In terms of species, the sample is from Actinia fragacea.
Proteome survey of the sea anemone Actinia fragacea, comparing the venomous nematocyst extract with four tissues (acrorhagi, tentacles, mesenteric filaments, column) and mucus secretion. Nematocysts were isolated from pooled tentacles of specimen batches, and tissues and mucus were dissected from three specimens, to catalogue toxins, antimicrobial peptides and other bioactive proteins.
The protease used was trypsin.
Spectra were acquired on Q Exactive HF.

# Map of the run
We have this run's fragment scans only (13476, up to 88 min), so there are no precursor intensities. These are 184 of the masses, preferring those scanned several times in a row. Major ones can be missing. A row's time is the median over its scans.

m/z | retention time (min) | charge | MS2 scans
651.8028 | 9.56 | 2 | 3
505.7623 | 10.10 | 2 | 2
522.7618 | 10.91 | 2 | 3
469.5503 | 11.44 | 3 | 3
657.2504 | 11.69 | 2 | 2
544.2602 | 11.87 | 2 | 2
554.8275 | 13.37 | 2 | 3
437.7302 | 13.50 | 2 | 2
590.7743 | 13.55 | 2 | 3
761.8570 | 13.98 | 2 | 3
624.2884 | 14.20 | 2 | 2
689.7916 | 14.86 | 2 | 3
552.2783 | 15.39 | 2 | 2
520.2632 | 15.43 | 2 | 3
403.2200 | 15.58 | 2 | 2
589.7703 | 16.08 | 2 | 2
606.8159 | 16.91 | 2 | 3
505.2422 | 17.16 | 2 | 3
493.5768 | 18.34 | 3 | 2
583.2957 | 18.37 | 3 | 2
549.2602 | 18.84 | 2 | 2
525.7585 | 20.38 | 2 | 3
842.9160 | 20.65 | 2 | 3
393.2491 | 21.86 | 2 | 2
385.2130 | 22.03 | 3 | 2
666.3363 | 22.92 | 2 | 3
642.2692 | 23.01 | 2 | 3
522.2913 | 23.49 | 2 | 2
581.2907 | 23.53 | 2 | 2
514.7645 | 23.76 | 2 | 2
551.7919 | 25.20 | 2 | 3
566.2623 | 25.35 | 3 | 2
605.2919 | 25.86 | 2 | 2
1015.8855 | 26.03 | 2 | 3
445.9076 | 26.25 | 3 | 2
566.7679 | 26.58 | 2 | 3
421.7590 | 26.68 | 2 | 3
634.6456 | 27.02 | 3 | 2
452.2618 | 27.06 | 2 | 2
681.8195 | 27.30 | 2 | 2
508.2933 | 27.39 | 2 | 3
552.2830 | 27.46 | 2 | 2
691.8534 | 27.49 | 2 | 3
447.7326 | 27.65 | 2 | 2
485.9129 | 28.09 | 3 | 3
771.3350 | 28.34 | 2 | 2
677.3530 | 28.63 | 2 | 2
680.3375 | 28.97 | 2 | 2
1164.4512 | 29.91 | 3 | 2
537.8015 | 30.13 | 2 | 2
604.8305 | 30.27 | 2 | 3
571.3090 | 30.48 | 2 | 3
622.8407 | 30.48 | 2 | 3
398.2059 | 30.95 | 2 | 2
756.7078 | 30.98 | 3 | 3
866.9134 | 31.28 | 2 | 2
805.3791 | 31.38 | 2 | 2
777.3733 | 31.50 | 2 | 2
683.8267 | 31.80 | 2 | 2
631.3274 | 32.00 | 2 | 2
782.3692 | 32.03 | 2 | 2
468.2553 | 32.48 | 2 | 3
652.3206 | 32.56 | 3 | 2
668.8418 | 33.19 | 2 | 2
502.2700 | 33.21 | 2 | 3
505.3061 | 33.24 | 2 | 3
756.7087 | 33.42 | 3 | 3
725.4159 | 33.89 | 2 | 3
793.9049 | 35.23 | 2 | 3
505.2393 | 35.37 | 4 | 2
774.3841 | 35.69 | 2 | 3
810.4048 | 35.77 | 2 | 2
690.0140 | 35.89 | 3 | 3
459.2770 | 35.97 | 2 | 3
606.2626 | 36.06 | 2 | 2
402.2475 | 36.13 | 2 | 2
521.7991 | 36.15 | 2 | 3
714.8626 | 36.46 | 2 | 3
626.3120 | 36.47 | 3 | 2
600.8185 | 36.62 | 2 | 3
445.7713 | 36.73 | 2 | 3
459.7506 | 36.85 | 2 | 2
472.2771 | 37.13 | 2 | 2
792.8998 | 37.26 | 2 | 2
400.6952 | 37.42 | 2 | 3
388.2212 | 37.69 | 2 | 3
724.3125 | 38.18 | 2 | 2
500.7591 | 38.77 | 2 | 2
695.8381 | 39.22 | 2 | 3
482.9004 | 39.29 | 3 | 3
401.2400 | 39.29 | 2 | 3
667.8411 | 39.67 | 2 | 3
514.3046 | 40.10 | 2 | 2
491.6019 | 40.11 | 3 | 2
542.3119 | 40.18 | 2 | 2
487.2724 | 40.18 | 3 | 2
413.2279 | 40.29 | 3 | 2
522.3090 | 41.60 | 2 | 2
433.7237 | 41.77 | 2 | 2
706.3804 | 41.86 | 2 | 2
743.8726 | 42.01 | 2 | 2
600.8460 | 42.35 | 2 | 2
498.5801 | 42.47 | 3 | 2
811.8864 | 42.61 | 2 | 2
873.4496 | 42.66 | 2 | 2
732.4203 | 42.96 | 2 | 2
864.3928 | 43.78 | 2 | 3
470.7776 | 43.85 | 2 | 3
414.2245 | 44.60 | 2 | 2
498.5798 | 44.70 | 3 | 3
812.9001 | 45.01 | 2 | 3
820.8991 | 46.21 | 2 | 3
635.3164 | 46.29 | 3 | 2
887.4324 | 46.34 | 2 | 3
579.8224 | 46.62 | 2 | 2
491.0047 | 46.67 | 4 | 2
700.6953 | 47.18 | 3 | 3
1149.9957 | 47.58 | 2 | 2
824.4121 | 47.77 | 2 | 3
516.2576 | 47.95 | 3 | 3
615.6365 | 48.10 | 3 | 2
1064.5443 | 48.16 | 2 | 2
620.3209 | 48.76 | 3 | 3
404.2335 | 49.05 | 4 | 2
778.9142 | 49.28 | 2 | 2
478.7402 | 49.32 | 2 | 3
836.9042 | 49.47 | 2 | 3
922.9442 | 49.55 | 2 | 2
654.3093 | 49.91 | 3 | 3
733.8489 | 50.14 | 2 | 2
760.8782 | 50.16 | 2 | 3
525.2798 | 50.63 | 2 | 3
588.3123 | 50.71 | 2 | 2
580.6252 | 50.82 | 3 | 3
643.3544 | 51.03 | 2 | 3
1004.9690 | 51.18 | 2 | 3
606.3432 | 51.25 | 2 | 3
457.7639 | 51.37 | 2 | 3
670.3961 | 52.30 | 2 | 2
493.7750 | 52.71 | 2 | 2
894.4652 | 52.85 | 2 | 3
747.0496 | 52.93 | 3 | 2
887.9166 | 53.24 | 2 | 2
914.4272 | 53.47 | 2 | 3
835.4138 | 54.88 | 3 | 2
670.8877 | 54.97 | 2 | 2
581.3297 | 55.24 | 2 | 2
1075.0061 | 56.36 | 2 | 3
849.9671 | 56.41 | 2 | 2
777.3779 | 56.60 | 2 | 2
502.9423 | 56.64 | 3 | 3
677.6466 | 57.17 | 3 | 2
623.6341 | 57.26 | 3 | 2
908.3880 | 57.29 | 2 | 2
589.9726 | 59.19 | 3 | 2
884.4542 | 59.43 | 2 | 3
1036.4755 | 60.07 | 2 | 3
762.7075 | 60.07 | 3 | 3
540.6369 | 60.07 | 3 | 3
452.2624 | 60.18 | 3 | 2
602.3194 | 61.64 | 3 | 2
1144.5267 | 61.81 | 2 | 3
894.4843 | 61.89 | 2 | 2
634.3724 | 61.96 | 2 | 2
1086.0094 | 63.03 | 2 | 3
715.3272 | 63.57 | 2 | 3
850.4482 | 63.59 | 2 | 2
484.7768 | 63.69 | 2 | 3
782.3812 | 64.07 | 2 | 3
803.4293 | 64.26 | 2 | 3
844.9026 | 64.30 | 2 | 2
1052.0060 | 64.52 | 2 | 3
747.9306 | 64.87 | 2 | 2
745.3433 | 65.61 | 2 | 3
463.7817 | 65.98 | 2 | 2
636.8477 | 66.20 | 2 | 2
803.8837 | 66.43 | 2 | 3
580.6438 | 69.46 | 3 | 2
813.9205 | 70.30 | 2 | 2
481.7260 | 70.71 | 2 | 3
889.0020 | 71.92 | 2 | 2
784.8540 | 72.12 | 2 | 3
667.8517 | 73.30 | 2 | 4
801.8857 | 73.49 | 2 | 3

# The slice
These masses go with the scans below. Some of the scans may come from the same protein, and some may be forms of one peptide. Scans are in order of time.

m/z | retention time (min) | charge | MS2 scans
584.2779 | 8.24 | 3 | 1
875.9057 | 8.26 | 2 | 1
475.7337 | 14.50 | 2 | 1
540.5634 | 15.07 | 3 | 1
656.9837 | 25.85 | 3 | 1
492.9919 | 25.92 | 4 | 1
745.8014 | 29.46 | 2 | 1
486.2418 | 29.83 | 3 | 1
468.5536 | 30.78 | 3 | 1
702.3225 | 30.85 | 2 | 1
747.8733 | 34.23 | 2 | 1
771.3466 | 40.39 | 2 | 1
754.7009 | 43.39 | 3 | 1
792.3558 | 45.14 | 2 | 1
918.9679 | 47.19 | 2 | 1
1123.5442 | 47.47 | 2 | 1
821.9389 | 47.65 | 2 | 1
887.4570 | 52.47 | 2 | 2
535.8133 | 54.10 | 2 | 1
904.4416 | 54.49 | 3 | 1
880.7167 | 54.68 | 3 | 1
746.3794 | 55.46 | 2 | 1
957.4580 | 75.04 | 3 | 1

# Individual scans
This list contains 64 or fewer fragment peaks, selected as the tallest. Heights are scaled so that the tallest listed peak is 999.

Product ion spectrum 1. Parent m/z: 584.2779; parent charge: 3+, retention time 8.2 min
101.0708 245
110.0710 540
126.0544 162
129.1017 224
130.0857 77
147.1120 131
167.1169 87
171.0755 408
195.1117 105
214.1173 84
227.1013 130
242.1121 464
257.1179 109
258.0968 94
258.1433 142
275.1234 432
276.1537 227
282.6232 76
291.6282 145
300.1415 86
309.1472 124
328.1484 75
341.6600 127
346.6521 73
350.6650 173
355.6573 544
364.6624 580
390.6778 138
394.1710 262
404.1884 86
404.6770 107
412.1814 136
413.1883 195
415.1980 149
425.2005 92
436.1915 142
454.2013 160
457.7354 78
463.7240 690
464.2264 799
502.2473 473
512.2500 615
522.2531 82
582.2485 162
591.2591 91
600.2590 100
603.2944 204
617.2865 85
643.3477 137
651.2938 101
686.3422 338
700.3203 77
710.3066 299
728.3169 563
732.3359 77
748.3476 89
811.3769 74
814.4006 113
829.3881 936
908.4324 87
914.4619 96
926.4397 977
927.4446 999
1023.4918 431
Annotation:
y1 +K	147.1120
y2 +E	276.1537
y4 +PE	502.2473
y5 +T	603.2944
y6 +E	732.3359
y7 +P	829.3881
y7^2	415.1980
y8 +P	926.4397
y8^2	463.7240
y9 +P	1023.4918
y9^2	512.2500
b2 +HH	275.1234
b3 +H	412.1814
b4^2 +T	257.1179
b5 +S	600.2590
b6 +Q	728.3169
b6^2	364.6624
b7^2 +P	413.1883
y1-H2O	129.1017
y1-NH3	130.0857
y2-H2O	258.1433
y7-H2O	811.3769
y8-H2O	908.4324
b3-H2O	394.1710
b5-H2O	582.2485
b5-H2O^2	291.6282
b6-H2O	710.3066
b6-H2O^2	355.6573
b7-NH3^2	404.6770
a6	700.3203
int(PP-CO)	167.1169
int(PP)	195.1117
int(PE)	227.1013
int(PET)	328.1484
int(PPET)	425.2005
int(HTSQ)	454.2013
int(PPPET)	522.2531
int(PPETPE)	651.2938
imm. Q	101.0708
imm. H	110.0710
y8^2 iso1	464.2264
y8 iso1	927.4446
Possible identities: {"HHHTSQPPPETPEEK": "almost certain, 99%"}
Source protein: Death-associated protein 1-like (LOC116287174, A0A6P8GZT7, Actinia tenebrosa)

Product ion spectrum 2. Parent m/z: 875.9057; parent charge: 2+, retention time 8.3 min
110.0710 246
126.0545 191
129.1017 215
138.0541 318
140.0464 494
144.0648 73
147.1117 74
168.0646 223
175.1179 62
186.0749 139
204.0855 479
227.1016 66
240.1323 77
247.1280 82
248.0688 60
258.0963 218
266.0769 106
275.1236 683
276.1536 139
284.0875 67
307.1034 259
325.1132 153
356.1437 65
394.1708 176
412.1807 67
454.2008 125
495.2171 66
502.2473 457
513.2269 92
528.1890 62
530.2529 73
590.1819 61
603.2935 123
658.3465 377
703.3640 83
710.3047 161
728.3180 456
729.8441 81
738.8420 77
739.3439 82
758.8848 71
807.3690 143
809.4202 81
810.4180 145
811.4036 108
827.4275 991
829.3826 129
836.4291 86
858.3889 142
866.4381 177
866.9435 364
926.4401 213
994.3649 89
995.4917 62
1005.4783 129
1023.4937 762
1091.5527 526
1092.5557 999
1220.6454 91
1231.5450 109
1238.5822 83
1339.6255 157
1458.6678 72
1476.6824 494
Same neutral mass as scan 1, at another charge and at about the same time. Recurring here: that scan's b6, y1, y2, y4, y5, y7, y8 and y9.
Annotation:
y1 +K	147.1117
y2 +E	276.1536
y4 +PE	502.2473
y5 +T	603.2935
y7 +PE	829.3826
y8 +P	926.4401
y9 +P	1023.4937
y11 +SQ	1238.5822
y12 +T	1339.6255
y13 +H	1476.6824
y13^2	738.8420
y14^2 +H	807.3690
b2 +HH	275.1236
b3 +H	412.1807
b4 +T	513.2269
b6 +SQ	728.3180
y1-H2O	129.1017
y9-H2O	1005.4783
y13-H2O	1458.6678
y13-H2O^2	729.8441
b3-H2O	394.1708
b4-H2O	495.2171
b6-H2O	710.3047
b11-H2O	1231.5450
a2	247.1280
int(PEE)	356.1437
int(HTSQ)	454.2008
imm. H	110.0710
y13^2 iso1	739.3439
Possible identities: {"HHHTSQPPPETPEEK": "highly likely, 90%"}
Source protein: Death-associated protein 1-like (LOC116287174, A0A6P8GZT7, Actinia tenebrosa)

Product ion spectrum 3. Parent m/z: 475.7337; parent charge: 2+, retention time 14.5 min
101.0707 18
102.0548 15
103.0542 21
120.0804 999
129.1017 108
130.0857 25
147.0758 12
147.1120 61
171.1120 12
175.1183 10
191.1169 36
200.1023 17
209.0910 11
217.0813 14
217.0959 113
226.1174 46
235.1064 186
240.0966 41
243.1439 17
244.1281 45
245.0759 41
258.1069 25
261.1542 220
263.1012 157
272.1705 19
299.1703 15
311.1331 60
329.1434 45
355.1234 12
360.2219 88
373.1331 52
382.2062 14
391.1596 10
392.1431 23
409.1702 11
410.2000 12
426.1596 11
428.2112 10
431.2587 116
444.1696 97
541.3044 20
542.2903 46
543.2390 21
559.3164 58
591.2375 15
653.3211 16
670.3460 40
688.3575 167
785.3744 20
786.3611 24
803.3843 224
Annotation:
y1 +K	147.1120
y2 +N	261.1542
y3 +V	360.2219
y4 +A	431.2587
y5 +Q	559.3164
y6 +E	688.3575
y7 +D	803.3843
b2 +FD	263.1012
b3 +E	392.1431
b5 +QA	591.2375
y1-H2O	129.1017
y1-NH3	130.0857
y2-H2O	243.1439
y2-NH3	244.1281
y5-NH3	542.2903
y6-H2O	670.3460
y7-H2O	785.3744
y7-NH3	786.3611
a2	235.1064
int(AV)	171.1120
int(QA)	200.1023
int(DE-CO)	217.0813
int(EQ-H2O)	240.0966
int(DE)	245.0759
int(EQ)	258.1069
int(QAV)	299.1703
int(EQA-H2O)	311.1331
int(EQA)	329.1434
int(DEQ-H2O)	355.1234
int(DEQ)	373.1331
int(EQAV)	428.2112
int(DEQA)	444.1696
imm. Q	101.0707
imm. E	102.0548
imm. F	120.0804
Possible identities: {"FDEQAVNK": "almost certain, 99%"}
Source protein: ATP synthase F(1) complex subunit delta, mitochondrial (LOC116294842, A0A6P8HT25, Actinia tenebrosa)

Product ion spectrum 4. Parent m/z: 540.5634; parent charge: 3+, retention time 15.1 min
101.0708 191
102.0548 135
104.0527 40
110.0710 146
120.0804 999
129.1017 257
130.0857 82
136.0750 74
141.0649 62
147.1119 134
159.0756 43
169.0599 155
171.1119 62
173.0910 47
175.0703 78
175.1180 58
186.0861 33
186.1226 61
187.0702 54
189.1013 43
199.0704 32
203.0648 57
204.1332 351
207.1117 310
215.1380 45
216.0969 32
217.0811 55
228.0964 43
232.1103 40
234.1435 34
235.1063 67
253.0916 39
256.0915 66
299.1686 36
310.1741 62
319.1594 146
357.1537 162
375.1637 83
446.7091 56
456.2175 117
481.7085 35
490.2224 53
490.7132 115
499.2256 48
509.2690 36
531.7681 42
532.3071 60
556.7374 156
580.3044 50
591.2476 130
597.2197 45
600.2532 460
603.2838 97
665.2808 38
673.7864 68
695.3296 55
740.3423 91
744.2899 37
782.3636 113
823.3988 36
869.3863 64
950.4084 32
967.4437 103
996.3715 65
Annotation:
y1 +K	147.1119
y2 +G	204.1332
y3 +D	319.1594
y4 +H	456.2175
y5 +F	603.2838
y6 +H	740.3423
y7 +E	869.3863
y8^2 +Q	499.2256
y9^2 +D	556.7374
y10^2 +S	600.2532
y11^2 +F	673.7864
b2 +EG	187.0702
y1-H2O	129.1017
y1-NH3	130.0857
y2-H2O	186.1226
y8-H2O^2	490.2224
y8-NH3^2	490.7132
y10-H2O^2	591.2476
y11-NH3^2	665.2808
b2-H2O	169.0599
b3-H2O	256.0915
a1	102.0548
a2	159.0756
int(SD-CO)	175.0703
int(SD)	203.0648
int(SF-CO)	207.1117
int(SF)	235.1063
int(HD)	253.0916
imm. Q	101.0708
imm. H	110.0710
imm. F	120.0804
Possible identities: {"EGSFSDQEHFHDGK": "almost certain, 99%"}
Source protein: Reticulocalbin-3 (LOC116295890, A0A6P8HTJ0, Actinia tenebrosa)

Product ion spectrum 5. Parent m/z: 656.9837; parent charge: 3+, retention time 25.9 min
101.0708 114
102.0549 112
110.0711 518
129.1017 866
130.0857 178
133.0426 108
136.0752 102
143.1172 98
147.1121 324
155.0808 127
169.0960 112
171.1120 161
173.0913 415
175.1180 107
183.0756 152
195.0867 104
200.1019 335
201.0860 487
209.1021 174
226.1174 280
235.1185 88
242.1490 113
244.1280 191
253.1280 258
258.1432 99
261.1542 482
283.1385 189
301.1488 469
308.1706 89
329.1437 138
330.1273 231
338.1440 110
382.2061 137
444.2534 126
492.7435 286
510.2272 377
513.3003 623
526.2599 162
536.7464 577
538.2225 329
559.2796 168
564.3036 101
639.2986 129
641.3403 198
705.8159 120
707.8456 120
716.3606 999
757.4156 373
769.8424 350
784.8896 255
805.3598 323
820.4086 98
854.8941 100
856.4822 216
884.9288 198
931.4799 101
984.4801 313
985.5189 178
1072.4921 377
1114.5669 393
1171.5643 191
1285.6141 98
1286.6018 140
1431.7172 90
Annotation:
y1 +K	147.1121
y2 +N	261.1542
y12	1431.7172
y12^2	716.3606
y13^2 +H	784.8896
y14^2 +A	820.4086
y15^2 +E	884.9288
b2 +AE	201.0860
b3 +E	330.1273
b5 +AH	538.2225
b12^2	705.8159
b13^2 +Q	769.8424
b14^2 +A	805.3598
b15^2 +V	854.8941
y1-H2O	129.1017
y1-NH3	130.0857
y2-NH3	244.1280
y12-NH3^2	707.8456
b2-H2O	183.0756
a2	173.0913
a5	510.2272
int(EQA)	329.1437
int(EAH)	338.1440
imm. Q	101.0708
imm. E	102.0549
imm. H	110.0711
Possible identities: {"AEEAHPLDRFDEQAVNK": "almost certain, 99%"}
Source protein: ATP synthase F(1) complex subunit delta, mitochondrial (LOC116294842, A0A6P8HT25, Actinia tenebrosa)

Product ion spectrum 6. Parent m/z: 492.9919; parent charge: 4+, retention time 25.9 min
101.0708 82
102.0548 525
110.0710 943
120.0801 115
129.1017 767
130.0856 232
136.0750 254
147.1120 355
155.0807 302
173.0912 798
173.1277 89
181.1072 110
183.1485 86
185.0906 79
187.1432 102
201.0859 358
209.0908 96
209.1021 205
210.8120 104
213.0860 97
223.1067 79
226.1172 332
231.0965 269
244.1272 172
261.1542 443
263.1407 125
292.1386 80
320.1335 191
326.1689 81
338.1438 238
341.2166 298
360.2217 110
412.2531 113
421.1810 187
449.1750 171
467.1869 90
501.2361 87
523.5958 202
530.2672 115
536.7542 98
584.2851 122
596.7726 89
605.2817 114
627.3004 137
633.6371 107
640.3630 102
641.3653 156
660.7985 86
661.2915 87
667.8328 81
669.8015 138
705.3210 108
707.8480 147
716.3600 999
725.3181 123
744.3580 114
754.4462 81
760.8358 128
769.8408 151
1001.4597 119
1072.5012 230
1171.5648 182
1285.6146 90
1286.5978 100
Same neutral mass as scan 5, in a different charge state and at about the same time. Recurring here: scan 5's b2, b13^2, y1, y2 and y12^2.
Annotation:
y1 +K	147.1120
y2 +N	261.1542
y3 +V	360.2217
y11^2	667.8328
y12^2 +P	716.3600
y13^3 +H	523.5958
b2 +AE	201.0859
b13^2	769.8408
y1-H2O	129.1017
y1-NH3	130.0856
y2-NH3	244.1272
y12-NH3^2	707.8480
b9-H2O^2	501.2361
b13-H2O^2	760.8358
a2	173.0912
int(AH-CO)	181.1072
int(AH)	209.1021
int(EAH-H2O)	320.1335
int(PLD)	326.1689
int(EAH)	338.1438
int(EEAH)	467.1869
int(PLDRFD)	744.3580
imm. Q	101.0708
imm. E	102.0548
imm. H	110.0710
imm. F	120.0801
Possible identities: {"AEEAHPLDRFDEQAVNK": "almost certain, 99%"}
Source protein: ATP synthase F(1) complex subunit delta, mitochondrial (LOC116294842, A0A6P8HT25, Actinia tenebrosa)

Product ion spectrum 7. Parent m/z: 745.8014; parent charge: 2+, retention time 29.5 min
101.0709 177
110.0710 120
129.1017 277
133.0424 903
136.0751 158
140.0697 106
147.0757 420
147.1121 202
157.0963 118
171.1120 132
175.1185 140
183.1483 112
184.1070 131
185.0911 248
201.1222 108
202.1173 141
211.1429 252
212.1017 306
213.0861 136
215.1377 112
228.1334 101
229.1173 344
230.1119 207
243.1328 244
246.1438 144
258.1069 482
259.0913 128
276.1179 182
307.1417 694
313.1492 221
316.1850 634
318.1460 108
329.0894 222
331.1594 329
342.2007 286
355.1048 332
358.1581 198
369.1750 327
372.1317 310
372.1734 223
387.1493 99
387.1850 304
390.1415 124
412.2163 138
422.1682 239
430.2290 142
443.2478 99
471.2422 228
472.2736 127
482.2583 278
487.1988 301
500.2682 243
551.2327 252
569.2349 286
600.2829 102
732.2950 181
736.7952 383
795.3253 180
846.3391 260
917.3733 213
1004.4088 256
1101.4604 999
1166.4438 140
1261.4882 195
Annotation:
y1 +K	147.1121
y2 +C[Carbamidomethyl]	307.1417
y3 +D	422.1682
y4 +F	569.2349
y5 +Y	732.2950
y6 +N	846.3391
y7 +A	917.3733
y8 +S	1004.4088
y9 +P	1101.4604
y9^2	551.2327
y10 +C[Carbamidomethyl]	1261.4882
b2 +QT	230.1119
b3 +C[Carbamidomethyl]	390.1415
b4 +P	487.1988
y1-H2O	129.1017
b2-H2O	212.1017
b2-NH3	213.0861
b3-H2O	372.1317
b10-H2O	1166.4438
a1	101.0709
a2	202.1173
precursor-H2O^2	736.7952
imm. C(cam)	133.0424
imm. Y	136.0751
Possible identities: {"QTC[Carbamidomethyl]PSANYFDC[Carbamidomethyl]K": "highly likely, 90%"}
Source protein: Proteasome subunit alpha type (LOC116300557, A0A6P8ICJ1, Actinia tenebrosa)

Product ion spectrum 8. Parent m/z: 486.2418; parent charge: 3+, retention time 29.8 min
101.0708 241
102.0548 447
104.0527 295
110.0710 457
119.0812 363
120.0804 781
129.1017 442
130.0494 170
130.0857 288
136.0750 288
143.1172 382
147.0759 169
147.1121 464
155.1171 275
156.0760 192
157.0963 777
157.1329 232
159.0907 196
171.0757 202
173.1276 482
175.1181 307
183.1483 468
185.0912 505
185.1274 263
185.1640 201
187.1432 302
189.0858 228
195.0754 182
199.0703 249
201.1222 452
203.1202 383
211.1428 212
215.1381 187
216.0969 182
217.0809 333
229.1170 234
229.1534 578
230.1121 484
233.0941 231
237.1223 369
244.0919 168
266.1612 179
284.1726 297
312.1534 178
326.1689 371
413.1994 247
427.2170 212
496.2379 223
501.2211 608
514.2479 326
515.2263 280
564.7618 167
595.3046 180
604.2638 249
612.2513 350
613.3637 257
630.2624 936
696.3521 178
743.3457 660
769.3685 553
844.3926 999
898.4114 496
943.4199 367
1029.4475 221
Annotation:
y1 +K	147.1121
y2 +H	284.1726
y4 +C[Carbamidomethyl]G	501.2211
y5 +E	630.2624
y6 +L	743.3457
y7 +T	844.3926
b2 +SP	185.0912
b4 +ID	413.1994
b5 +T	514.2479
y1-H2O	129.1017
y1-NH3	130.0857
y2-H2O	266.1612
y5-H2O	612.2513
b5-H2O	496.2379
b6-H2O	595.3046
b7-H2O	696.3521
a2	157.0963
int(PID)	326.1689
int(PIDT)	427.2170
imm. E	102.0548
imm. H	110.0710
Possible identities: {"SPIDTVTLEC[Carbamidomethyl]GHK": "almost certain, 99%"}
Source protein: E3 ubiquitin-protein ligase DZIP3-like (LOC116303851, A0A6P8IQU7, Actinia tenebrosa)

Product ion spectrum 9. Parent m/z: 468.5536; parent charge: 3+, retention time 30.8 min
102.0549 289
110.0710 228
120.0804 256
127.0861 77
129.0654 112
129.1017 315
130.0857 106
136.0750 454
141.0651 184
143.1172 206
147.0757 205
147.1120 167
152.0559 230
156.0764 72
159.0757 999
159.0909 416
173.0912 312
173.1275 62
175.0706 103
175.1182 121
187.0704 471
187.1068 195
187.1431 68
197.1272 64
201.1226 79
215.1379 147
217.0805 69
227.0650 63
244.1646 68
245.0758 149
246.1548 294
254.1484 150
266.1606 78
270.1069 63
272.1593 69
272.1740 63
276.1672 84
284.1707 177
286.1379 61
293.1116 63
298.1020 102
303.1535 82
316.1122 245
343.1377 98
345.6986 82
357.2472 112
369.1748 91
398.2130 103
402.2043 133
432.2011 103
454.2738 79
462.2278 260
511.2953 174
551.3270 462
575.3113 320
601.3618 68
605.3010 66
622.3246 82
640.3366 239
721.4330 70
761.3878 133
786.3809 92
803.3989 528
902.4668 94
Annotation:
y1 +K	147.1120
y2 +H	284.1707
y3 +N	398.2130
y4 +L	511.2953
y5 +E	640.3366
y6 +Y	803.3989
y6^2	402.2043
y7 +V	902.4668
b2 +DA	187.0704
b3 +E	316.1122
y1-H2O	129.1017
y1-NH3	130.0857
y2-H2O	266.1606
y5-H2O	622.3246
y6-NH3	786.3809
b3-H2O	298.1020
a2	159.0757
int(DAV)	286.1379
imm. E	102.0549
imm. H	110.0710
imm. Y	136.0750
Possible identities: {"DAEDAVYELNHK": "almost certain, 99%"}
Source protein: Serine-arginine protein 55-like (LOC116306158, A0A6P8IXE9, Actinia tenebrosa)

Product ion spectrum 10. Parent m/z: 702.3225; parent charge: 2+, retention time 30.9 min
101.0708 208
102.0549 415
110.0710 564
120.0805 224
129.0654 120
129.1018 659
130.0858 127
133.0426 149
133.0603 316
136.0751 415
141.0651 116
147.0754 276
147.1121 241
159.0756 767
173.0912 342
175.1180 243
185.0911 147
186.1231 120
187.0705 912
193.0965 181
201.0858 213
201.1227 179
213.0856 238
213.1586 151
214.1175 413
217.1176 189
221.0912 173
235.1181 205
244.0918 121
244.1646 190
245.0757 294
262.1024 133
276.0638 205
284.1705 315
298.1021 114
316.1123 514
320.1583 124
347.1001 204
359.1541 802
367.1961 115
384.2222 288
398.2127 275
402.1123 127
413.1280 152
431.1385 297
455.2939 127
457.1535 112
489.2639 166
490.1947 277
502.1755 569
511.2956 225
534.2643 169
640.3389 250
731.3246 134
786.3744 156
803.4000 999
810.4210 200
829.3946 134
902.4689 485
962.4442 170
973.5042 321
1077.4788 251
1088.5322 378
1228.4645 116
Same neutral mass as scan 9, at another charge and at about the same time. Recurring here: that scan's b3, y1, y2, y3, y4, y5, y6 and y7.
Annotation:
y1 +K	147.1121
y2 +H	284.1705
y3 +N	398.2127
y4 +L	511.2956
y5 +E	640.3389
y6 +Y	803.4000
y7 +V	902.4689
y8 +A	973.5042
y9 +D	1088.5322
b2 +DA	187.0705
b3 +E	316.1123
b4 +D	431.1385
b5 +A	502.1755
y1-H2O	129.1018
y1-NH3	130.0858
y6-NH3	786.3744
b3-H2O	298.1021
b4-H2O	413.1280
a2	159.0756
int(AE-CO)	173.0912
int(AE)	201.0858
int(ED)	245.0757
imm. E	102.0549
imm. H	110.0710
imm. Y	136.0751
Possible identities: {"DAEDAVYELNHK": "almost certain, 99%"}
Source protein: Serine-arginine protein 55-like (LOC116306158, A0A6P8IXE9, Actinia tenebrosa)

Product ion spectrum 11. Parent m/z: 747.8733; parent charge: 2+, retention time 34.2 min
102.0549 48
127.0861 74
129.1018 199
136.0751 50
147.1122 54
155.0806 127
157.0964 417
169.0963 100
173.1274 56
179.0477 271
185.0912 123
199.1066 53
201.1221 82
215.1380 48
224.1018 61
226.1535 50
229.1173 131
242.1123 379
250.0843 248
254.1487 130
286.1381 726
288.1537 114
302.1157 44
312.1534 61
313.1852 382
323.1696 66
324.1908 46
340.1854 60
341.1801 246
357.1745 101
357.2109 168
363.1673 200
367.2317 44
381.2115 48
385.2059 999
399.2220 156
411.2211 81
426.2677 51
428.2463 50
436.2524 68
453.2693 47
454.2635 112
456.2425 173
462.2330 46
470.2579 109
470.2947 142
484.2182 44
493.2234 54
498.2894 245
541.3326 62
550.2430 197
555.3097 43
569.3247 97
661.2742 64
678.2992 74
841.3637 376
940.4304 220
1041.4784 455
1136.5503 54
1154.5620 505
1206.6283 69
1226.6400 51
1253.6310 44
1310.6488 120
Annotation:
y1 +K	147.1122
y5	493.2234
y6 +G	550.2430
y7 +Q	678.2992
y8 +Y	841.3637
y9 +V	940.4304
y10 +T	1041.4784
y11 +L	1154.5620
y12 +V	1253.6310
y13 +G	1310.6488
b2 +SP	185.0912
b3 +G	242.1123
b4 +V	341.1801
b5 +L	454.2635
b6 +T	555.3097
y1-H2O	129.1018
y7-NH3	661.2742
y11-H2O	1136.5503
b3-H2O	224.1018
b4-H2O	323.1696
b5-H2O	436.2524
a2	157.0964
a4	313.1852
a5	426.2677
int(PGV)	254.1487
int(PGVL)	367.2317
imm. Y	136.0751
Possible identities: {"SPGVLTVYQGGSSDK": "almost certain, 99%"}
Source protein: ATP synthase F(1) complex subunit delta, mitochondrial (LOC116294842, A0A6P8HT25, Actinia tenebrosa)

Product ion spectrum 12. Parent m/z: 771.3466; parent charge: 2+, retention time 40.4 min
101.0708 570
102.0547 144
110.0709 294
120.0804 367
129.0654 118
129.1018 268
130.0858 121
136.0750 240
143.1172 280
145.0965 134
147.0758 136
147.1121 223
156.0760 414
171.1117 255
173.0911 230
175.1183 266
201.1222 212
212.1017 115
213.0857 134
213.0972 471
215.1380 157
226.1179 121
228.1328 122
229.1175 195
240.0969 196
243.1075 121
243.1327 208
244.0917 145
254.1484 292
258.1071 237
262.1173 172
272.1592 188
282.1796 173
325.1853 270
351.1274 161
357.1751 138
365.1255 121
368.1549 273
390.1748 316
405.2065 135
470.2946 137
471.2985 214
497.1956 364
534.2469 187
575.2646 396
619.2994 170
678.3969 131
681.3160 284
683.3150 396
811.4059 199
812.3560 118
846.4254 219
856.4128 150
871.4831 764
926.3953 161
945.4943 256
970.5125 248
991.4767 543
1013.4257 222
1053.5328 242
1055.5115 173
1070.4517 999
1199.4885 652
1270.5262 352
Annotation:
y1 +R	175.1183
y3 +TE	405.2065
y4 +E	534.2469
y5 +F	681.3160
y6 +M	812.3560
y7 +N	926.3953
y8 +S	1013.4257
y9 +G	1070.4517
y10 +E	1199.4885
y11 +A	1270.5262
b2 +GL	171.1117
b3 +T	272.1592
b3-H2O	254.1484
b4-H2O	325.1853
a2	143.1172
int(AEG-H2O)	240.0969
int(AEG)	258.1071
imm. E	102.0547
imm. F	120.0804
Possible identities: {"GLTAEGSNMFETER": "almost certain, 99%"}
Source protein: Protein D2-like (LOC116291164, A0A6P8HEJ6, Actinia tenebrosa)

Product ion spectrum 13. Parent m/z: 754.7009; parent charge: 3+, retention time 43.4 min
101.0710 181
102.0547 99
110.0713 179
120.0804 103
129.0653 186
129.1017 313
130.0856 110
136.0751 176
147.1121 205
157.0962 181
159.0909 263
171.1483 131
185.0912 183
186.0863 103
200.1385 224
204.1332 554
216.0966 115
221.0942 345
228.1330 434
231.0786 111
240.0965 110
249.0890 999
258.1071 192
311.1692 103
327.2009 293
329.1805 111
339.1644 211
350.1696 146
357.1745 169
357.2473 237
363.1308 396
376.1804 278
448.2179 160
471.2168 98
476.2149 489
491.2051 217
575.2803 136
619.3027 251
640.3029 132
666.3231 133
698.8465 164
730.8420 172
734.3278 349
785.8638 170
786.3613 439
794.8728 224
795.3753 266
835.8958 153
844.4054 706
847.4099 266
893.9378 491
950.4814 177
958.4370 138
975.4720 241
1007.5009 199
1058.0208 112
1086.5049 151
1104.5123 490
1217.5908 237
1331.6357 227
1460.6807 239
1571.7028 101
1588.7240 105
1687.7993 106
Annotation:
y1 +K	147.1121
y2 +G	204.1332
y4 +GD	376.1804
y5 +D	491.2051
y6 +K	619.3027
y7 +D	734.3278
y8 +L	847.4099
y9 +Q	975.4720
y10 +E	1104.5123
y11 +I	1217.5908
y12 +N	1331.6357
y12^2	666.3231
y13 +E	1460.6807
y13^2	730.8420
y14 +Q	1588.7240
y14^2	794.8728
y15 +V	1687.7993
y15^2	844.4054
y16^2 +V	893.9378
y17^2 +L	950.4814
y18^2 +N	1007.5009
y19^2 +T	1058.0208
b2 +M[Oxidation]T	249.0890
b3 +N	363.1308
b4 +L	476.2149
b5 +V	575.2803
y1-H2O	129.1017
y1-NH3	130.0856
y9-NH3	958.4370
y10-H2O	1086.5049
y14-NH3	1571.7028
y14-H2O^2	785.8638
y14-NH3^2	786.3613
y15-NH3^2	835.8958
b2-CH4SO	185.0912
b2-H2O	231.0786
a2	221.0942
a4	448.2179
int(NL-CO)	200.1385
int(TN)	216.0966
int(NL)	228.1330
int(QE-H2O)	240.0965
int(QE)	258.1071
int(TNL-H2O)	311.1692
int(NLV)	327.2009
int(TNL)	329.1805
int(VQE-H2O)	339.1644
int(VQE)	357.1745
int(VQEN)	471.2168
imm. Q	101.0710
imm. E	102.0547
y14^2 iso1	795.3753
Possible identities: {"M[Oxidation]TNLVVQENIEQLDKDGDGK": "almost certain, 99%"}
Source protein: Reticulocalbin-3 (LOC116295890, A0A6P8HTJ0, Actinia tenebrosa)

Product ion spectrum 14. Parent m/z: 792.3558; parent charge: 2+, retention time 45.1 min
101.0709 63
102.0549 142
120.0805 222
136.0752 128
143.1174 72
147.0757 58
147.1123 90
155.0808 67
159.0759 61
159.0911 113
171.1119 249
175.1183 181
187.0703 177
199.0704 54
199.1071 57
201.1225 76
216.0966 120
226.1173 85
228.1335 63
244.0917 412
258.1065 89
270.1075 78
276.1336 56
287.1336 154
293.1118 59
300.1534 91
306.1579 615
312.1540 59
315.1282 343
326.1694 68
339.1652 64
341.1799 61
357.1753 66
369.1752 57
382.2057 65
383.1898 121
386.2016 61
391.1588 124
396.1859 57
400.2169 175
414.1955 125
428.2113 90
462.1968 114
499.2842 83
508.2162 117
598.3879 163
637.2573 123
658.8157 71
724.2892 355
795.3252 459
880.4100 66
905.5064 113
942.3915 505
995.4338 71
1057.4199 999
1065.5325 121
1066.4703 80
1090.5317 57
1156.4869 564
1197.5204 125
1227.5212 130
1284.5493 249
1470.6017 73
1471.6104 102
Annotation:
y1 +R	175.1183
y2 +M	306.1579
y4 +SD	508.2162
y5 +E	637.2573
y6 +S	724.2892
y7 +A	795.3252
y8 +F	942.3915
y9 +D	1057.4199
y10 +V	1156.4869
y11 +A	1227.5212
y12 +G	1284.5493
y14 +GE	1470.6017
b2 +IG	171.1119
b3 +E	300.1534
b4 +G	357.1753
b5 +A	428.2113
b4-H2O	339.1652
a2	143.1174
a5	400.2169
int(AS)	159.0759
int(GE)	187.0703
int(GAV)	228.1335
int(GEG)	244.0917
int(EGA)	258.1065
int(GEGA)	315.1282
imm. E	102.0549
imm. F	120.0805
y14 iso1	1471.6104
Possible identities: {"IGEGAVDFASESDMR": "almost certain, 99%"}
Source protein: Serine-arginine protein 55-like (LOC116306158, A0A6P8IXE9, Actinia tenebrosa)

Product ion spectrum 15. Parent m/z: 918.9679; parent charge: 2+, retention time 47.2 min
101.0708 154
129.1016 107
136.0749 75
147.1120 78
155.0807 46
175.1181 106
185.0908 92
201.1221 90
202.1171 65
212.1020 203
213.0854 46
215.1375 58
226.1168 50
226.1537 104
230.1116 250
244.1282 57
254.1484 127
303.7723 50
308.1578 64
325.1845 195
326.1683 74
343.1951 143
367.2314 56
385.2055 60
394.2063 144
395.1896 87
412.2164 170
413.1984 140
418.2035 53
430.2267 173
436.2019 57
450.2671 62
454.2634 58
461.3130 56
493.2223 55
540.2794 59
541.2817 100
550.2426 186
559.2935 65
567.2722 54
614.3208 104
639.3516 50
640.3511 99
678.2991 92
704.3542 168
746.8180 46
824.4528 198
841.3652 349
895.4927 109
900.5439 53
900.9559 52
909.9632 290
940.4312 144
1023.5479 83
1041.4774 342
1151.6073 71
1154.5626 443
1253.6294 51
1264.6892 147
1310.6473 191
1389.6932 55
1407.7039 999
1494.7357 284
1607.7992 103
Compared with scan 11, the neutral mass is about 342.19 Da heavier. Shared peaks include that scan's y6, y7, y8, y9, y10, y11, y12 and y13.
Annotation:
y1 +K	147.1120
y4 +SSD	436.2019
y5 +G	493.2223
y6 +G	550.2426
y7 +Q	678.2991
y8 +Y	841.3652
y9 +V	940.4312
y10 +T	1041.4774
y11 +L	1154.5626
y12 +V	1253.6294
y13 +G	1310.6473
y14 +P	1407.7039
y14^2	704.3542
y15 +S	1494.7357
b2 +QT	230.1116
b3 +L	343.1951
b4 +S	430.2267
y1-H2O	129.1016
y2-H2O	244.1282
y14-H2O	1389.6932
b2-H2O	212.1020
b2-NH3	213.0854
b3-H2O	325.1845
b3-NH3	326.1683
b4-H2O	412.2164
b4-NH3	413.1984
b6-NH3	567.2722
a1	101.0708
a2	202.1171
precursor-H2O^2	909.9632
int(PG)	155.0807
int(SP)	185.0908
int(LS)	201.1221
int(TL)	215.1375
int(PGV)	254.1484
int(PGVL)	367.2314
imm. Y	136.0749
Possible identities: {"QTLSPGVLTVYQGGSSDK": "almost certain, 99%"}
Source protein: ATP synthase F(1) complex subunit delta, mitochondrial (LOC116294842, A0A6P8HT25, Actinia tenebrosa)

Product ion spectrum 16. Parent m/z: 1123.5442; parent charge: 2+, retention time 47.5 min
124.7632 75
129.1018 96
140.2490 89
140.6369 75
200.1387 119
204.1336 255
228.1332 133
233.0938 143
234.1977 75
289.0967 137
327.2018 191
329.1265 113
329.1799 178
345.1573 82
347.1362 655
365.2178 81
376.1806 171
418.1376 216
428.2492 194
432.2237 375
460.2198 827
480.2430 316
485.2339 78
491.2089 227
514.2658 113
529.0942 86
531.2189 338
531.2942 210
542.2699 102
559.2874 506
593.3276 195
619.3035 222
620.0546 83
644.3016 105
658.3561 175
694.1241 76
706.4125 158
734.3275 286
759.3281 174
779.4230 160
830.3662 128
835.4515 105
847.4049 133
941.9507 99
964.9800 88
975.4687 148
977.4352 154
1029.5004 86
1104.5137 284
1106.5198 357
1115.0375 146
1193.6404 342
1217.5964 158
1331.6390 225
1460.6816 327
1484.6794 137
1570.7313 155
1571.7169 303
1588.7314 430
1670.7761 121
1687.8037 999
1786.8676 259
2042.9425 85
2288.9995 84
Against scan 13, the neutral mass is about 16.01 Da lighter. The peaks in common include scan 13's y8, y9, y10, y11, y12, y13, y14 and y15. Moved by the same mass: scan 13's b4 to 460.2198, b5 to 559.2874.
Annotation:
y2 +GK	204.1336
y4 +GD	376.1806
y5 +D	491.2089
y6 +K	619.3035
y7 +D	734.3275
y8 +L	847.4049
y9 +Q	975.4687
y10 +E	1104.5137
y11 +I	1217.5964
y12 +N	1331.6390
y13 +E	1460.6816
y14 +Q	1588.7314
y15 +V	1687.8037
y16 +V	1786.8676
b2 +MT	233.0938
b3 +N	347.1362
b4 +L	460.2198
b5 +V	559.2874
b6 +V	658.3561
b9 +QEN	1029.5004
b18	2042.9425
y1-H2O	129.1018
y14-H2O	1570.7313
y14-NH3	1571.7169
y15-NH3	1670.7761
b3-H2O	329.1265
a4	432.2237
a5	531.2942
precursor-NH3^2	1115.0375
int(NL-CO)	200.1387
int(NL)	228.1332
int(NLV)	327.2018
int(TNL)	329.1799
int(TNLV)	428.2492
int(QENI)	485.2339
Possible identities: {"MTNLVVQENIEQLDKDGDGK": "highly likely, 90%"}
Source protein: Reticulocalbin-3 (LOC116295890, A0A6P8HTJ0, Actinia tenebrosa)

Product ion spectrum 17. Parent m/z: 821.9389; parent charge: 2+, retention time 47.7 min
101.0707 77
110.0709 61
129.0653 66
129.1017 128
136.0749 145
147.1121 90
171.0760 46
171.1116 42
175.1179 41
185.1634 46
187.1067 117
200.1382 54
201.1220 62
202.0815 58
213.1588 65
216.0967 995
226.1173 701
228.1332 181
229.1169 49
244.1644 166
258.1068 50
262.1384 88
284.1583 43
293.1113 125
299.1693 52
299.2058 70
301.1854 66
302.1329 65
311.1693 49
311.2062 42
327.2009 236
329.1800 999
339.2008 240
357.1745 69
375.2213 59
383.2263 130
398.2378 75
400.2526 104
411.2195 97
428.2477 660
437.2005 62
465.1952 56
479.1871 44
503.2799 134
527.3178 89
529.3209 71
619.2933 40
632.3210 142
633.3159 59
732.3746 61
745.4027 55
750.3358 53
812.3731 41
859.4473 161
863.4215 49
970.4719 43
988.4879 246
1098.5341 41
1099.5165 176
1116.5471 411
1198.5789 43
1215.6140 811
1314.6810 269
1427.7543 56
Annotation:
y1 +K	147.1121
y2 +D	262.1384
y3 +L	375.2213
y4 +Q	503.2799
y5 +E	632.3210
y6 +I	745.4027
y7 +N	859.4473
y8 +E	988.4879
y9 +Q	1116.5471
y10 +V	1215.6140
y11 +V	1314.6810
y12 +L	1427.7543
b2 +TN	216.0967
b3 +L	329.1800
b4 +V	428.2477
b5 +V	527.3178
y1-H2O	129.1017
y8-H2O	970.4719
y9-H2O	1098.5341
y9-NH3	1099.5165
y10-NH3	1198.5789
b3-H2O	311.1693
b4-NH3	411.2195
a3	301.1854
a4	400.2526
int(LV-CO)	185.1634
int(NL-CO)	200.1382
int(LD-CO)	201.1220
int(LV)	213.1588
int(NL)	228.1332
int(LD)	229.1169
int(QE)	258.1068
int(NLV)	327.2009
int(VQE)	357.1745
imm. Q	101.0707
Possible identities: {"TNLVVQENIEQLDK": "almost certain, 99%"}
Source protein: Reticulocalbin-3 (LOC116295890, A0A6P8HTJ0, Actinia tenebrosa)

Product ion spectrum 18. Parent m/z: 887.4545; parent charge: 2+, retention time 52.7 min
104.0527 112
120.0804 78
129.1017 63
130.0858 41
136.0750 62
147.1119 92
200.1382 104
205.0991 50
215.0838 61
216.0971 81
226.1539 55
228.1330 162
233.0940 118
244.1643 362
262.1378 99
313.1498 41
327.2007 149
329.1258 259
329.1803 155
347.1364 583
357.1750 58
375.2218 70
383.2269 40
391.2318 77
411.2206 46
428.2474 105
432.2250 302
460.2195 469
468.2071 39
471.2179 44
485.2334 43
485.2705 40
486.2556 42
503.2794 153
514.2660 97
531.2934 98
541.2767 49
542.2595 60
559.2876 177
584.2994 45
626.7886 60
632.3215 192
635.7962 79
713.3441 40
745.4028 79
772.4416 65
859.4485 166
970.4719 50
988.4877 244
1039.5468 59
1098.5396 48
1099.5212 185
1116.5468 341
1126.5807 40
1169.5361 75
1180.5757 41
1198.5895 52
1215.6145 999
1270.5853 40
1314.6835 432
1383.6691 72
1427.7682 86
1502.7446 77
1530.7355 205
Relative to scan 17, the neutral mass is about 131.03 Da heavier. Recurring here: that scan's y5, y6, y7, y8, y9, y10, y11 and y12. Moved by the same mass: scan 17's b2 to 347.1364 (b3 here), b3 to 460.2195 (b4 here), b4 to 559.2876 (b5 here).
Annotation:
y1 +K	147.1119
y2 +D	262.1378
y3 +L	375.2218
y4 +Q	503.2794
y5 +E	632.3215
y6 +I	745.4028
y7 +N	859.4485
y8 +E	988.4877
y9 +Q	1116.5468
y10 +V	1215.6145
y11 +V	1314.6835
y12 +L	1427.7682
b2 +MT	233.0940
b3 +N	347.1364
b4 +L	460.2195
b5 +V	559.2876
y1-H2O	129.1017
y1-NH3	130.0858
y4-H2O	485.2705
y4-NH3	486.2556
y8-H2O	970.4719
y9-H2O	1098.5396
y9-NH3	1099.5212
y10-NH3	1198.5895
b2-H2O	215.0838
b3-H2O	329.1258
b5-H2O	541.2767
b5-NH3	542.2595
a2	205.0991
a4	432.2250
a5	531.2934
int(NL-CO)	200.1382
int(TN)	216.0971
int(NL)	228.1330
int(NLV)	327.2007
int(TNL)	329.1803
int(VQE)	357.1750
int(TNLV)	428.2474
int(VQEN)	471.2179
int(QENI)	485.2334
imm. M	104.0527
Possible identities: {"MTNLVVQENIEQLDK": "almost certain, 99%"}
Source protein: Reticulocalbin-3 (LOC116295890, A0A6P8HTJ0, Actinia tenebrosa)

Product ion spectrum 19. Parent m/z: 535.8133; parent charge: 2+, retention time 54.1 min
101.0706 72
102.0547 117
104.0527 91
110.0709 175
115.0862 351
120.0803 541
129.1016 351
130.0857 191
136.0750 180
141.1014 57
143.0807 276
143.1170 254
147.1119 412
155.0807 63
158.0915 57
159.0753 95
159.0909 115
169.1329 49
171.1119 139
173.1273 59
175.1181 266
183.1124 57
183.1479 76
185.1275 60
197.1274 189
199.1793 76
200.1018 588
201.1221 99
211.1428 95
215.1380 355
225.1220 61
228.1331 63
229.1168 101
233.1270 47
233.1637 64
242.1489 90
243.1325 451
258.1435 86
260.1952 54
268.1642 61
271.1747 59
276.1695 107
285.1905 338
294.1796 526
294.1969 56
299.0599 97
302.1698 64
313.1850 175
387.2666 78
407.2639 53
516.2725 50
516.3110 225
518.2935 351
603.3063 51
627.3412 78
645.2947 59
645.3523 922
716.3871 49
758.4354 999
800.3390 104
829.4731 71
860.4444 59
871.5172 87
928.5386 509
Annotation: nothing assigned
Possible identities: no peptide assigned

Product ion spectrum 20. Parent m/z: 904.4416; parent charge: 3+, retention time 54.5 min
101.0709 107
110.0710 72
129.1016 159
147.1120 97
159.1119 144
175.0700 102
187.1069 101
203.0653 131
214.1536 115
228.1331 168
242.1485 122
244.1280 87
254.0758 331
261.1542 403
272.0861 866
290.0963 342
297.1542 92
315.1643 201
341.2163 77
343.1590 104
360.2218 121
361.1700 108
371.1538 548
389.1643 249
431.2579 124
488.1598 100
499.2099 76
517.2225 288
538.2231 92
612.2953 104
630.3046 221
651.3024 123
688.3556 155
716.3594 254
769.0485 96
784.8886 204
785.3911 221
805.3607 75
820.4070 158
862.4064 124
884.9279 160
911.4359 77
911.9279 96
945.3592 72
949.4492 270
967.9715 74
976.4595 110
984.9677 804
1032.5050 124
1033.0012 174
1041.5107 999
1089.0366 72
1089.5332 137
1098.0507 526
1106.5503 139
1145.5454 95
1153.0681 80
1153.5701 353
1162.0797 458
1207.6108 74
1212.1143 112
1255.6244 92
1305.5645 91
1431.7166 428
Compared with scan 6, this peptide measures about 742.36 Da heavier. Recurring here: scan 6's y1, y2, y3 and y12^2.
Annotation:
y1 +K	147.1120
y2 +N	261.1542
y3 +V	360.2218
y4 +A	431.2579
y6 +EQ	688.3556
y9 +RFD	1106.5503
y12 +PLD	1431.7166
y12^2	716.3594
y13^2 +H	784.8886
y14^2 +A	820.4070
y15^2 +E	884.9279
y16^2 +E	949.4492
y17^2 +A	984.9677
y18^2 +L	1041.5107
y19^2 +I	1098.0507
y20^2 +Q	1162.0797
b2 +DS	203.0653
b3 +S	290.0963
b4 +V	389.1643
b5 +Q	517.2225
b6 +I	630.3046
y1-H2O	129.1016
y2-NH3	244.1280
y9-NH3	1089.5332
y17-NH3^2	976.4595
y18-H2O^2	1032.5050
y18-NH3^2	1033.0012
y19-H2O^2	1089.0366
y20-H2O^2	1153.0681
y20-NH3^2	1153.5701
b3-H2O	272.0861
b4-H2O	371.1538
b5-H2O	499.2099
b6-H2O	612.2953
a2	175.0700
a4	361.1700
int(SV-CO)	159.1119
int(SV)	187.1069
int(QI-CO)	214.1536
int(VQ)	228.1331
int(QI)	242.1485
int(SVQ-H2O)	297.1542
int(SVQ)	315.1643
int(VQI)	341.2163
imm. Q	101.0709
imm. H	110.0710
y13^2 iso1	785.3911
Possible identities: {"DSSVQILAEEAHPLDRFDEQAVNK": "highly likely, 90%"}
Source protein: ATP synthase F(1) complex subunit delta, mitochondrial (LOC116294842, A0A6P8HT25, Actinia tenebrosa)

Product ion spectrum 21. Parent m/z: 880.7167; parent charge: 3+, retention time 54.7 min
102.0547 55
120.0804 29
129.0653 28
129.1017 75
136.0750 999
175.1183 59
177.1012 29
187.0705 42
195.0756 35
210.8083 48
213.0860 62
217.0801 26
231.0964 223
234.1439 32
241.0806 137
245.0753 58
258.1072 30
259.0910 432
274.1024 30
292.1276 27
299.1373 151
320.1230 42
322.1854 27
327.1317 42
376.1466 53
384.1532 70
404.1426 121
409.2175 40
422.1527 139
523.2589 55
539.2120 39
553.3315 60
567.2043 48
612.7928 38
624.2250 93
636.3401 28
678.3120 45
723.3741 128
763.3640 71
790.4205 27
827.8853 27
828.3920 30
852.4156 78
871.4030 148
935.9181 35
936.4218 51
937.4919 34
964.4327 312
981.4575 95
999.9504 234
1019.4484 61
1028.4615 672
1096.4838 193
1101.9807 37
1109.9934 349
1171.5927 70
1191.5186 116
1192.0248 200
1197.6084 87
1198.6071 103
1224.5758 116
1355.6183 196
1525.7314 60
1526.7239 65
Annotation:
y1 +R	175.1183
y2 +F	322.1854
y3 +S	409.2175
y4 +N	523.2589
y5 +L	636.3401
y6 +S	723.3741
y7 +E	852.4156
y8 +E	981.4575
y9 +D	1096.4838
y10 +K	1224.5758
y10^2	612.7928
y11 +M	1355.6183
y11^2	678.3120
y13 +GI	1525.7314
y13^2	763.3640
y14^2 +E	827.8853
y15^2 +S	871.4030
y16^2 +E	935.9181
y17^2 +G	964.4327
y18^2 +A	999.9504
y19^2 +G	1028.4615
y20^2 +Y	1109.9934
y21^2 +Y	1191.5186
b2 +EE	259.0910
b3 +Y	422.1527
y19-H2O^2	1019.4484
b2-H2O	241.0806
b3-H2O	404.1426
b4-H2O	567.2043
b5-H2O	624.2250
a1	102.0547
a2	231.0964
int(GA)	129.0653
int(GE)	187.0705
int(ES)	217.0801
int(DE)	245.0753
int(AGE)	258.1072
int(GES)	274.1024
int(YGA)	292.1276
int(YY-CO)	299.1373
int(YY)	327.1317
int(YYG)	384.1532
imm. F	120.0804
imm. Y	136.0750
y14^2 iso1	828.3920
y16^2 iso1	936.4218
y21^2 iso1	1192.0248
y13 iso1	1526.7239
Possible identities: {"EEYYGAGESEGIMKDEESLNSFR": "almost certain, 99%"}
Source protein: Reticulocalbin-3 (LOC116295890, A0A6P8HTJ0, Actinia tenebrosa)

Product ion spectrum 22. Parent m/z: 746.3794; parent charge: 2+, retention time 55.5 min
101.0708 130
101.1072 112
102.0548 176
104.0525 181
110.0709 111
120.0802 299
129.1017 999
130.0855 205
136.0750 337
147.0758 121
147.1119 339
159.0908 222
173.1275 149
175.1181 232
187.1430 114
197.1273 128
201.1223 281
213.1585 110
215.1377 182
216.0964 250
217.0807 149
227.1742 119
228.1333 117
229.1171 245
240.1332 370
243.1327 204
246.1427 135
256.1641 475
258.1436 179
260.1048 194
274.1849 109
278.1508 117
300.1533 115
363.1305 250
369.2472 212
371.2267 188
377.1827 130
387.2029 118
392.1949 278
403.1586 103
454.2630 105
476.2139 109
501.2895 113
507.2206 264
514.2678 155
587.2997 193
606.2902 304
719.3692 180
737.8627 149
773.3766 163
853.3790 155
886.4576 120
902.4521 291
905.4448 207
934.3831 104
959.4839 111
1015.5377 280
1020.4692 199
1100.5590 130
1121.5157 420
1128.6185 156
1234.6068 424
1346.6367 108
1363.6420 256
Annotation:
y1 +K	147.1119
y2 +M	278.1508
y3 +N	392.1949
y4 +D	507.2206
y5 +V	606.2902
y6 +I	719.3692
y7 +W	905.4448
y8 +D	1020.4692
y9 +T	1121.5157
y10 +L	1234.6068
y11 +E	1363.6420
b2 +KE	258.1436
b3 +L	371.2267
b5 +TD	587.2997
b6 +W	773.3766
b7 +I	886.4576
b9 +VD	1100.5590
y1-H2O	129.1017
y1-NH3	130.0855
y11-NH3	1346.6367
b2-H2O	240.1332
b4-H2O	454.2630
a1	101.1072
precursor-NH3^2	737.8627
int(LT-CO)	187.1430
int(LT-H2O)	197.1273
int(IV)	213.1585
int(LT)	215.1377
int(TD)	217.0807
int(EL)	243.1327
int(TDW)	403.1586
imm. E	102.0548
imm. M	104.0525
imm. W	159.0908
Possible identities: {"KELTDWIVDNMK": "almost certain, 99%"}
Source protein: Reticulocalbin-3 (LOC116295890, A0A6P8HTJ0, Actinia tenebrosa)

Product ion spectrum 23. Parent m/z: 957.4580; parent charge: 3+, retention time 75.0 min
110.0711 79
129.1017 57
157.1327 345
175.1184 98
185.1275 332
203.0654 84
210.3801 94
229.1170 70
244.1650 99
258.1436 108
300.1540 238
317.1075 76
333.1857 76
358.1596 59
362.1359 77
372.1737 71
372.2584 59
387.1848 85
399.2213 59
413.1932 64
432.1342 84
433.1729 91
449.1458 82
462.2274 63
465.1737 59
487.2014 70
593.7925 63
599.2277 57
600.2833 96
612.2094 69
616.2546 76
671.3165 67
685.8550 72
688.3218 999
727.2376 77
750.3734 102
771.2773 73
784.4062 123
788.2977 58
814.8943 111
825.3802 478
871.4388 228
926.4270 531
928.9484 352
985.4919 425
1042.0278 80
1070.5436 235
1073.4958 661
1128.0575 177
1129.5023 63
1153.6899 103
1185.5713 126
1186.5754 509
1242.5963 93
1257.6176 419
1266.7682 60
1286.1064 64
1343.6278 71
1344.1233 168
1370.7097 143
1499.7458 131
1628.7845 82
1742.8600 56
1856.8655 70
Annotation:
y1 +R	175.1184
y3 +SA	333.1857
y4 +E	462.2274
y6 +PE	688.3218
y7 +H	825.3802
y7^2	413.1932
y8 +T	926.4270
y9 +F	1073.4958
y10 +L	1186.5754
y10^2	593.7925
y11 +A	1257.6176
y12 +L	1370.7097
y12^2	685.8550
y13 +E	1499.7458
y13^2	750.3734
y14 +E	1628.7845
y14^2	814.8943
y16 +DP[Oxidation]	1856.8655
y16^2	928.9484
y17^2 +L	985.4919
y18^2 +L	1042.0278
y19^2 +G	1070.5436
y20^2 +D	1128.0575
y21^2 +D	1185.5713
y22^2 +N	1242.5963
y23^2 +S	1286.1064
y24^2 +D	1343.6278
b2 +LA	185.1275
b3 +D	300.1540
b4 +S	387.1848
b6 +ND	616.2546
b8 +DG	788.2977
b11 +LLD	1129.5023
b6-NH3	599.2277
b8-NH3	771.2773
a2	157.1327
int(DS)	203.0654
int(LD)	229.1170
int(DSN)	317.1075
int(EEL)	372.1737
int(DGLL)	399.2213
int(DSND)	432.1342
imm. H	110.0711
y24^2 iso1	1344.1233
Possible identities: {"LADSNDDGLLDP[Oxidation]EELALFTHPEESAR": "highly likely, 90%"}
Source protein: Reticulocalbin-3 (LOC116295890, A0A6P8HTJ0, Actinia tenebrosa)

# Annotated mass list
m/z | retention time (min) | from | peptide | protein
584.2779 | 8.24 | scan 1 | HHHTSQPPPETPEEK | Death-associated protein 1-like (A0A6P8GZT7)
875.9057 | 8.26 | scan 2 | HHHTSQPPPETPEEK | Death-associated protein 1-like (A0A6P8GZT7)
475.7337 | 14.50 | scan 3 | FDEQAVNK | ATP synthase F(1) complex subunit delta, mitochondrial (A0A6P8HT25)
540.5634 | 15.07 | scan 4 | EGSFSDQEHFHDGK | Reticulocalbin-3 (A0A6P8HTJ0)
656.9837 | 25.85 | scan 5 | AEEAHPLDRFDEQAVNK | ATP synthase F(1) complex subunit delta, mitochondrial (A0A6P8HT25)
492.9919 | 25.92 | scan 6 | AEEAHPLDRFDEQAVNK | ATP synthase F(1) complex subunit delta, mitochondrial (A0A6P8HT25)
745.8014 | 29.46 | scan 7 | QTC[Carbamidomethyl]PSANYFDC[Carbamidomethyl]K | Proteasome subunit alpha type (A0A6P8ICJ1)
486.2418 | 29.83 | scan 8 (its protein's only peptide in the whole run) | SPIDTVTLEC[Carbamidomethyl]GHK | E3 ubiquitin-protein ligase DZIP3-like (A0A6P8IQU7) (rests on one peptide)
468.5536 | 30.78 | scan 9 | DAEDAVYELNHK | Serine-arginine protein 55-like (A0A6P8IXE9)
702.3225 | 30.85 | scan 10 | DAEDAVYELNHK | Serine-arginine protein 55-like (A0A6P8IXE9)
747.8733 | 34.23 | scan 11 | SPGVLTVYQGGSSDK | ATP synthase F(1) complex subunit delta, mitochondrial (A0A6P8HT25)
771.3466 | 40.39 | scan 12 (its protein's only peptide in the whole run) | GLTAEGSNMFETER | Protein D2-like (A0A6P8HEJ6) (rests on one peptide)
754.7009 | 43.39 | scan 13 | M[Oxidation]TNLVVQENIEQLDKDGDGK | Reticulocalbin-3 (A0A6P8HTJ0)
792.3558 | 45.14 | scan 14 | IGEGAVDFASESDMR | Serine-arginine protein 55-like (A0A6P8IXE9)
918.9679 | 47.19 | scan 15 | QTLSPGVLTVYQGGSSDK | ATP synthase F(1) complex subunit delta, mitochondrial (A0A6P8HT25)
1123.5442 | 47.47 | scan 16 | MTNLVVQENIEQLDKDGDGK | Reticulocalbin-3 (A0A6P8HTJ0)
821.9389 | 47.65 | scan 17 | TNLVVQENIEQLDK | Reticulocalbin-3 (A0A6P8HTJ0)
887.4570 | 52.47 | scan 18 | MTNLVVQENIEQLDK | Reticulocalbin-3 (A0A6P8HTJ0)
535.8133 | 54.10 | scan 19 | unassigned | -
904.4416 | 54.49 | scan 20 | DSSVQILAEEAHPLDRFDEQAVNK | ATP synthase F(1) complex subunit delta, mitochondrial (A0A6P8HT25)
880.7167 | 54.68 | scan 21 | EEYYGAGESEGIMKDEESLNSFR | Reticulocalbin-3 (A0A6P8HTJ0)
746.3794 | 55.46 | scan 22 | KELTDWIVDNMK | Reticulocalbin-3 (A0A6P8HTJ0)
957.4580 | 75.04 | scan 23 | LADSNDDGLLDP[Oxidation]EELALFTHPEESAR | Reticulocalbin-3 (A0A6P8HTJ0)

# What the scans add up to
- Scans 3, 5, 6, 11, 15 and 20: 5 peptides of ATP synthase F(1) complex subunit delta, mitochondrial (LOC116294842, A0A6P8HT25, Actinia tenebrosa). These scans cover residues 75-92 and 105-128 of its 165 residues.
- Scans 4, 13, 16, 17, 18, 21, 22 and 23: 7 peptides of Reticulocalbin-3 (LOC116295890, A0A6P8HTJ0, Actinia tenebrosa). These scans cover residues 33-46, 95-106, 165-210 and 214-236 of its 318 residues.
- Scans 9, 10 and 14: 2 peptides of Serine-arginine protein 55-like (LOC116306158, A0A6P8IXE9, Actinia tenebrosa). These scans cover residues 52-63 and 148-162 of its 245 residues.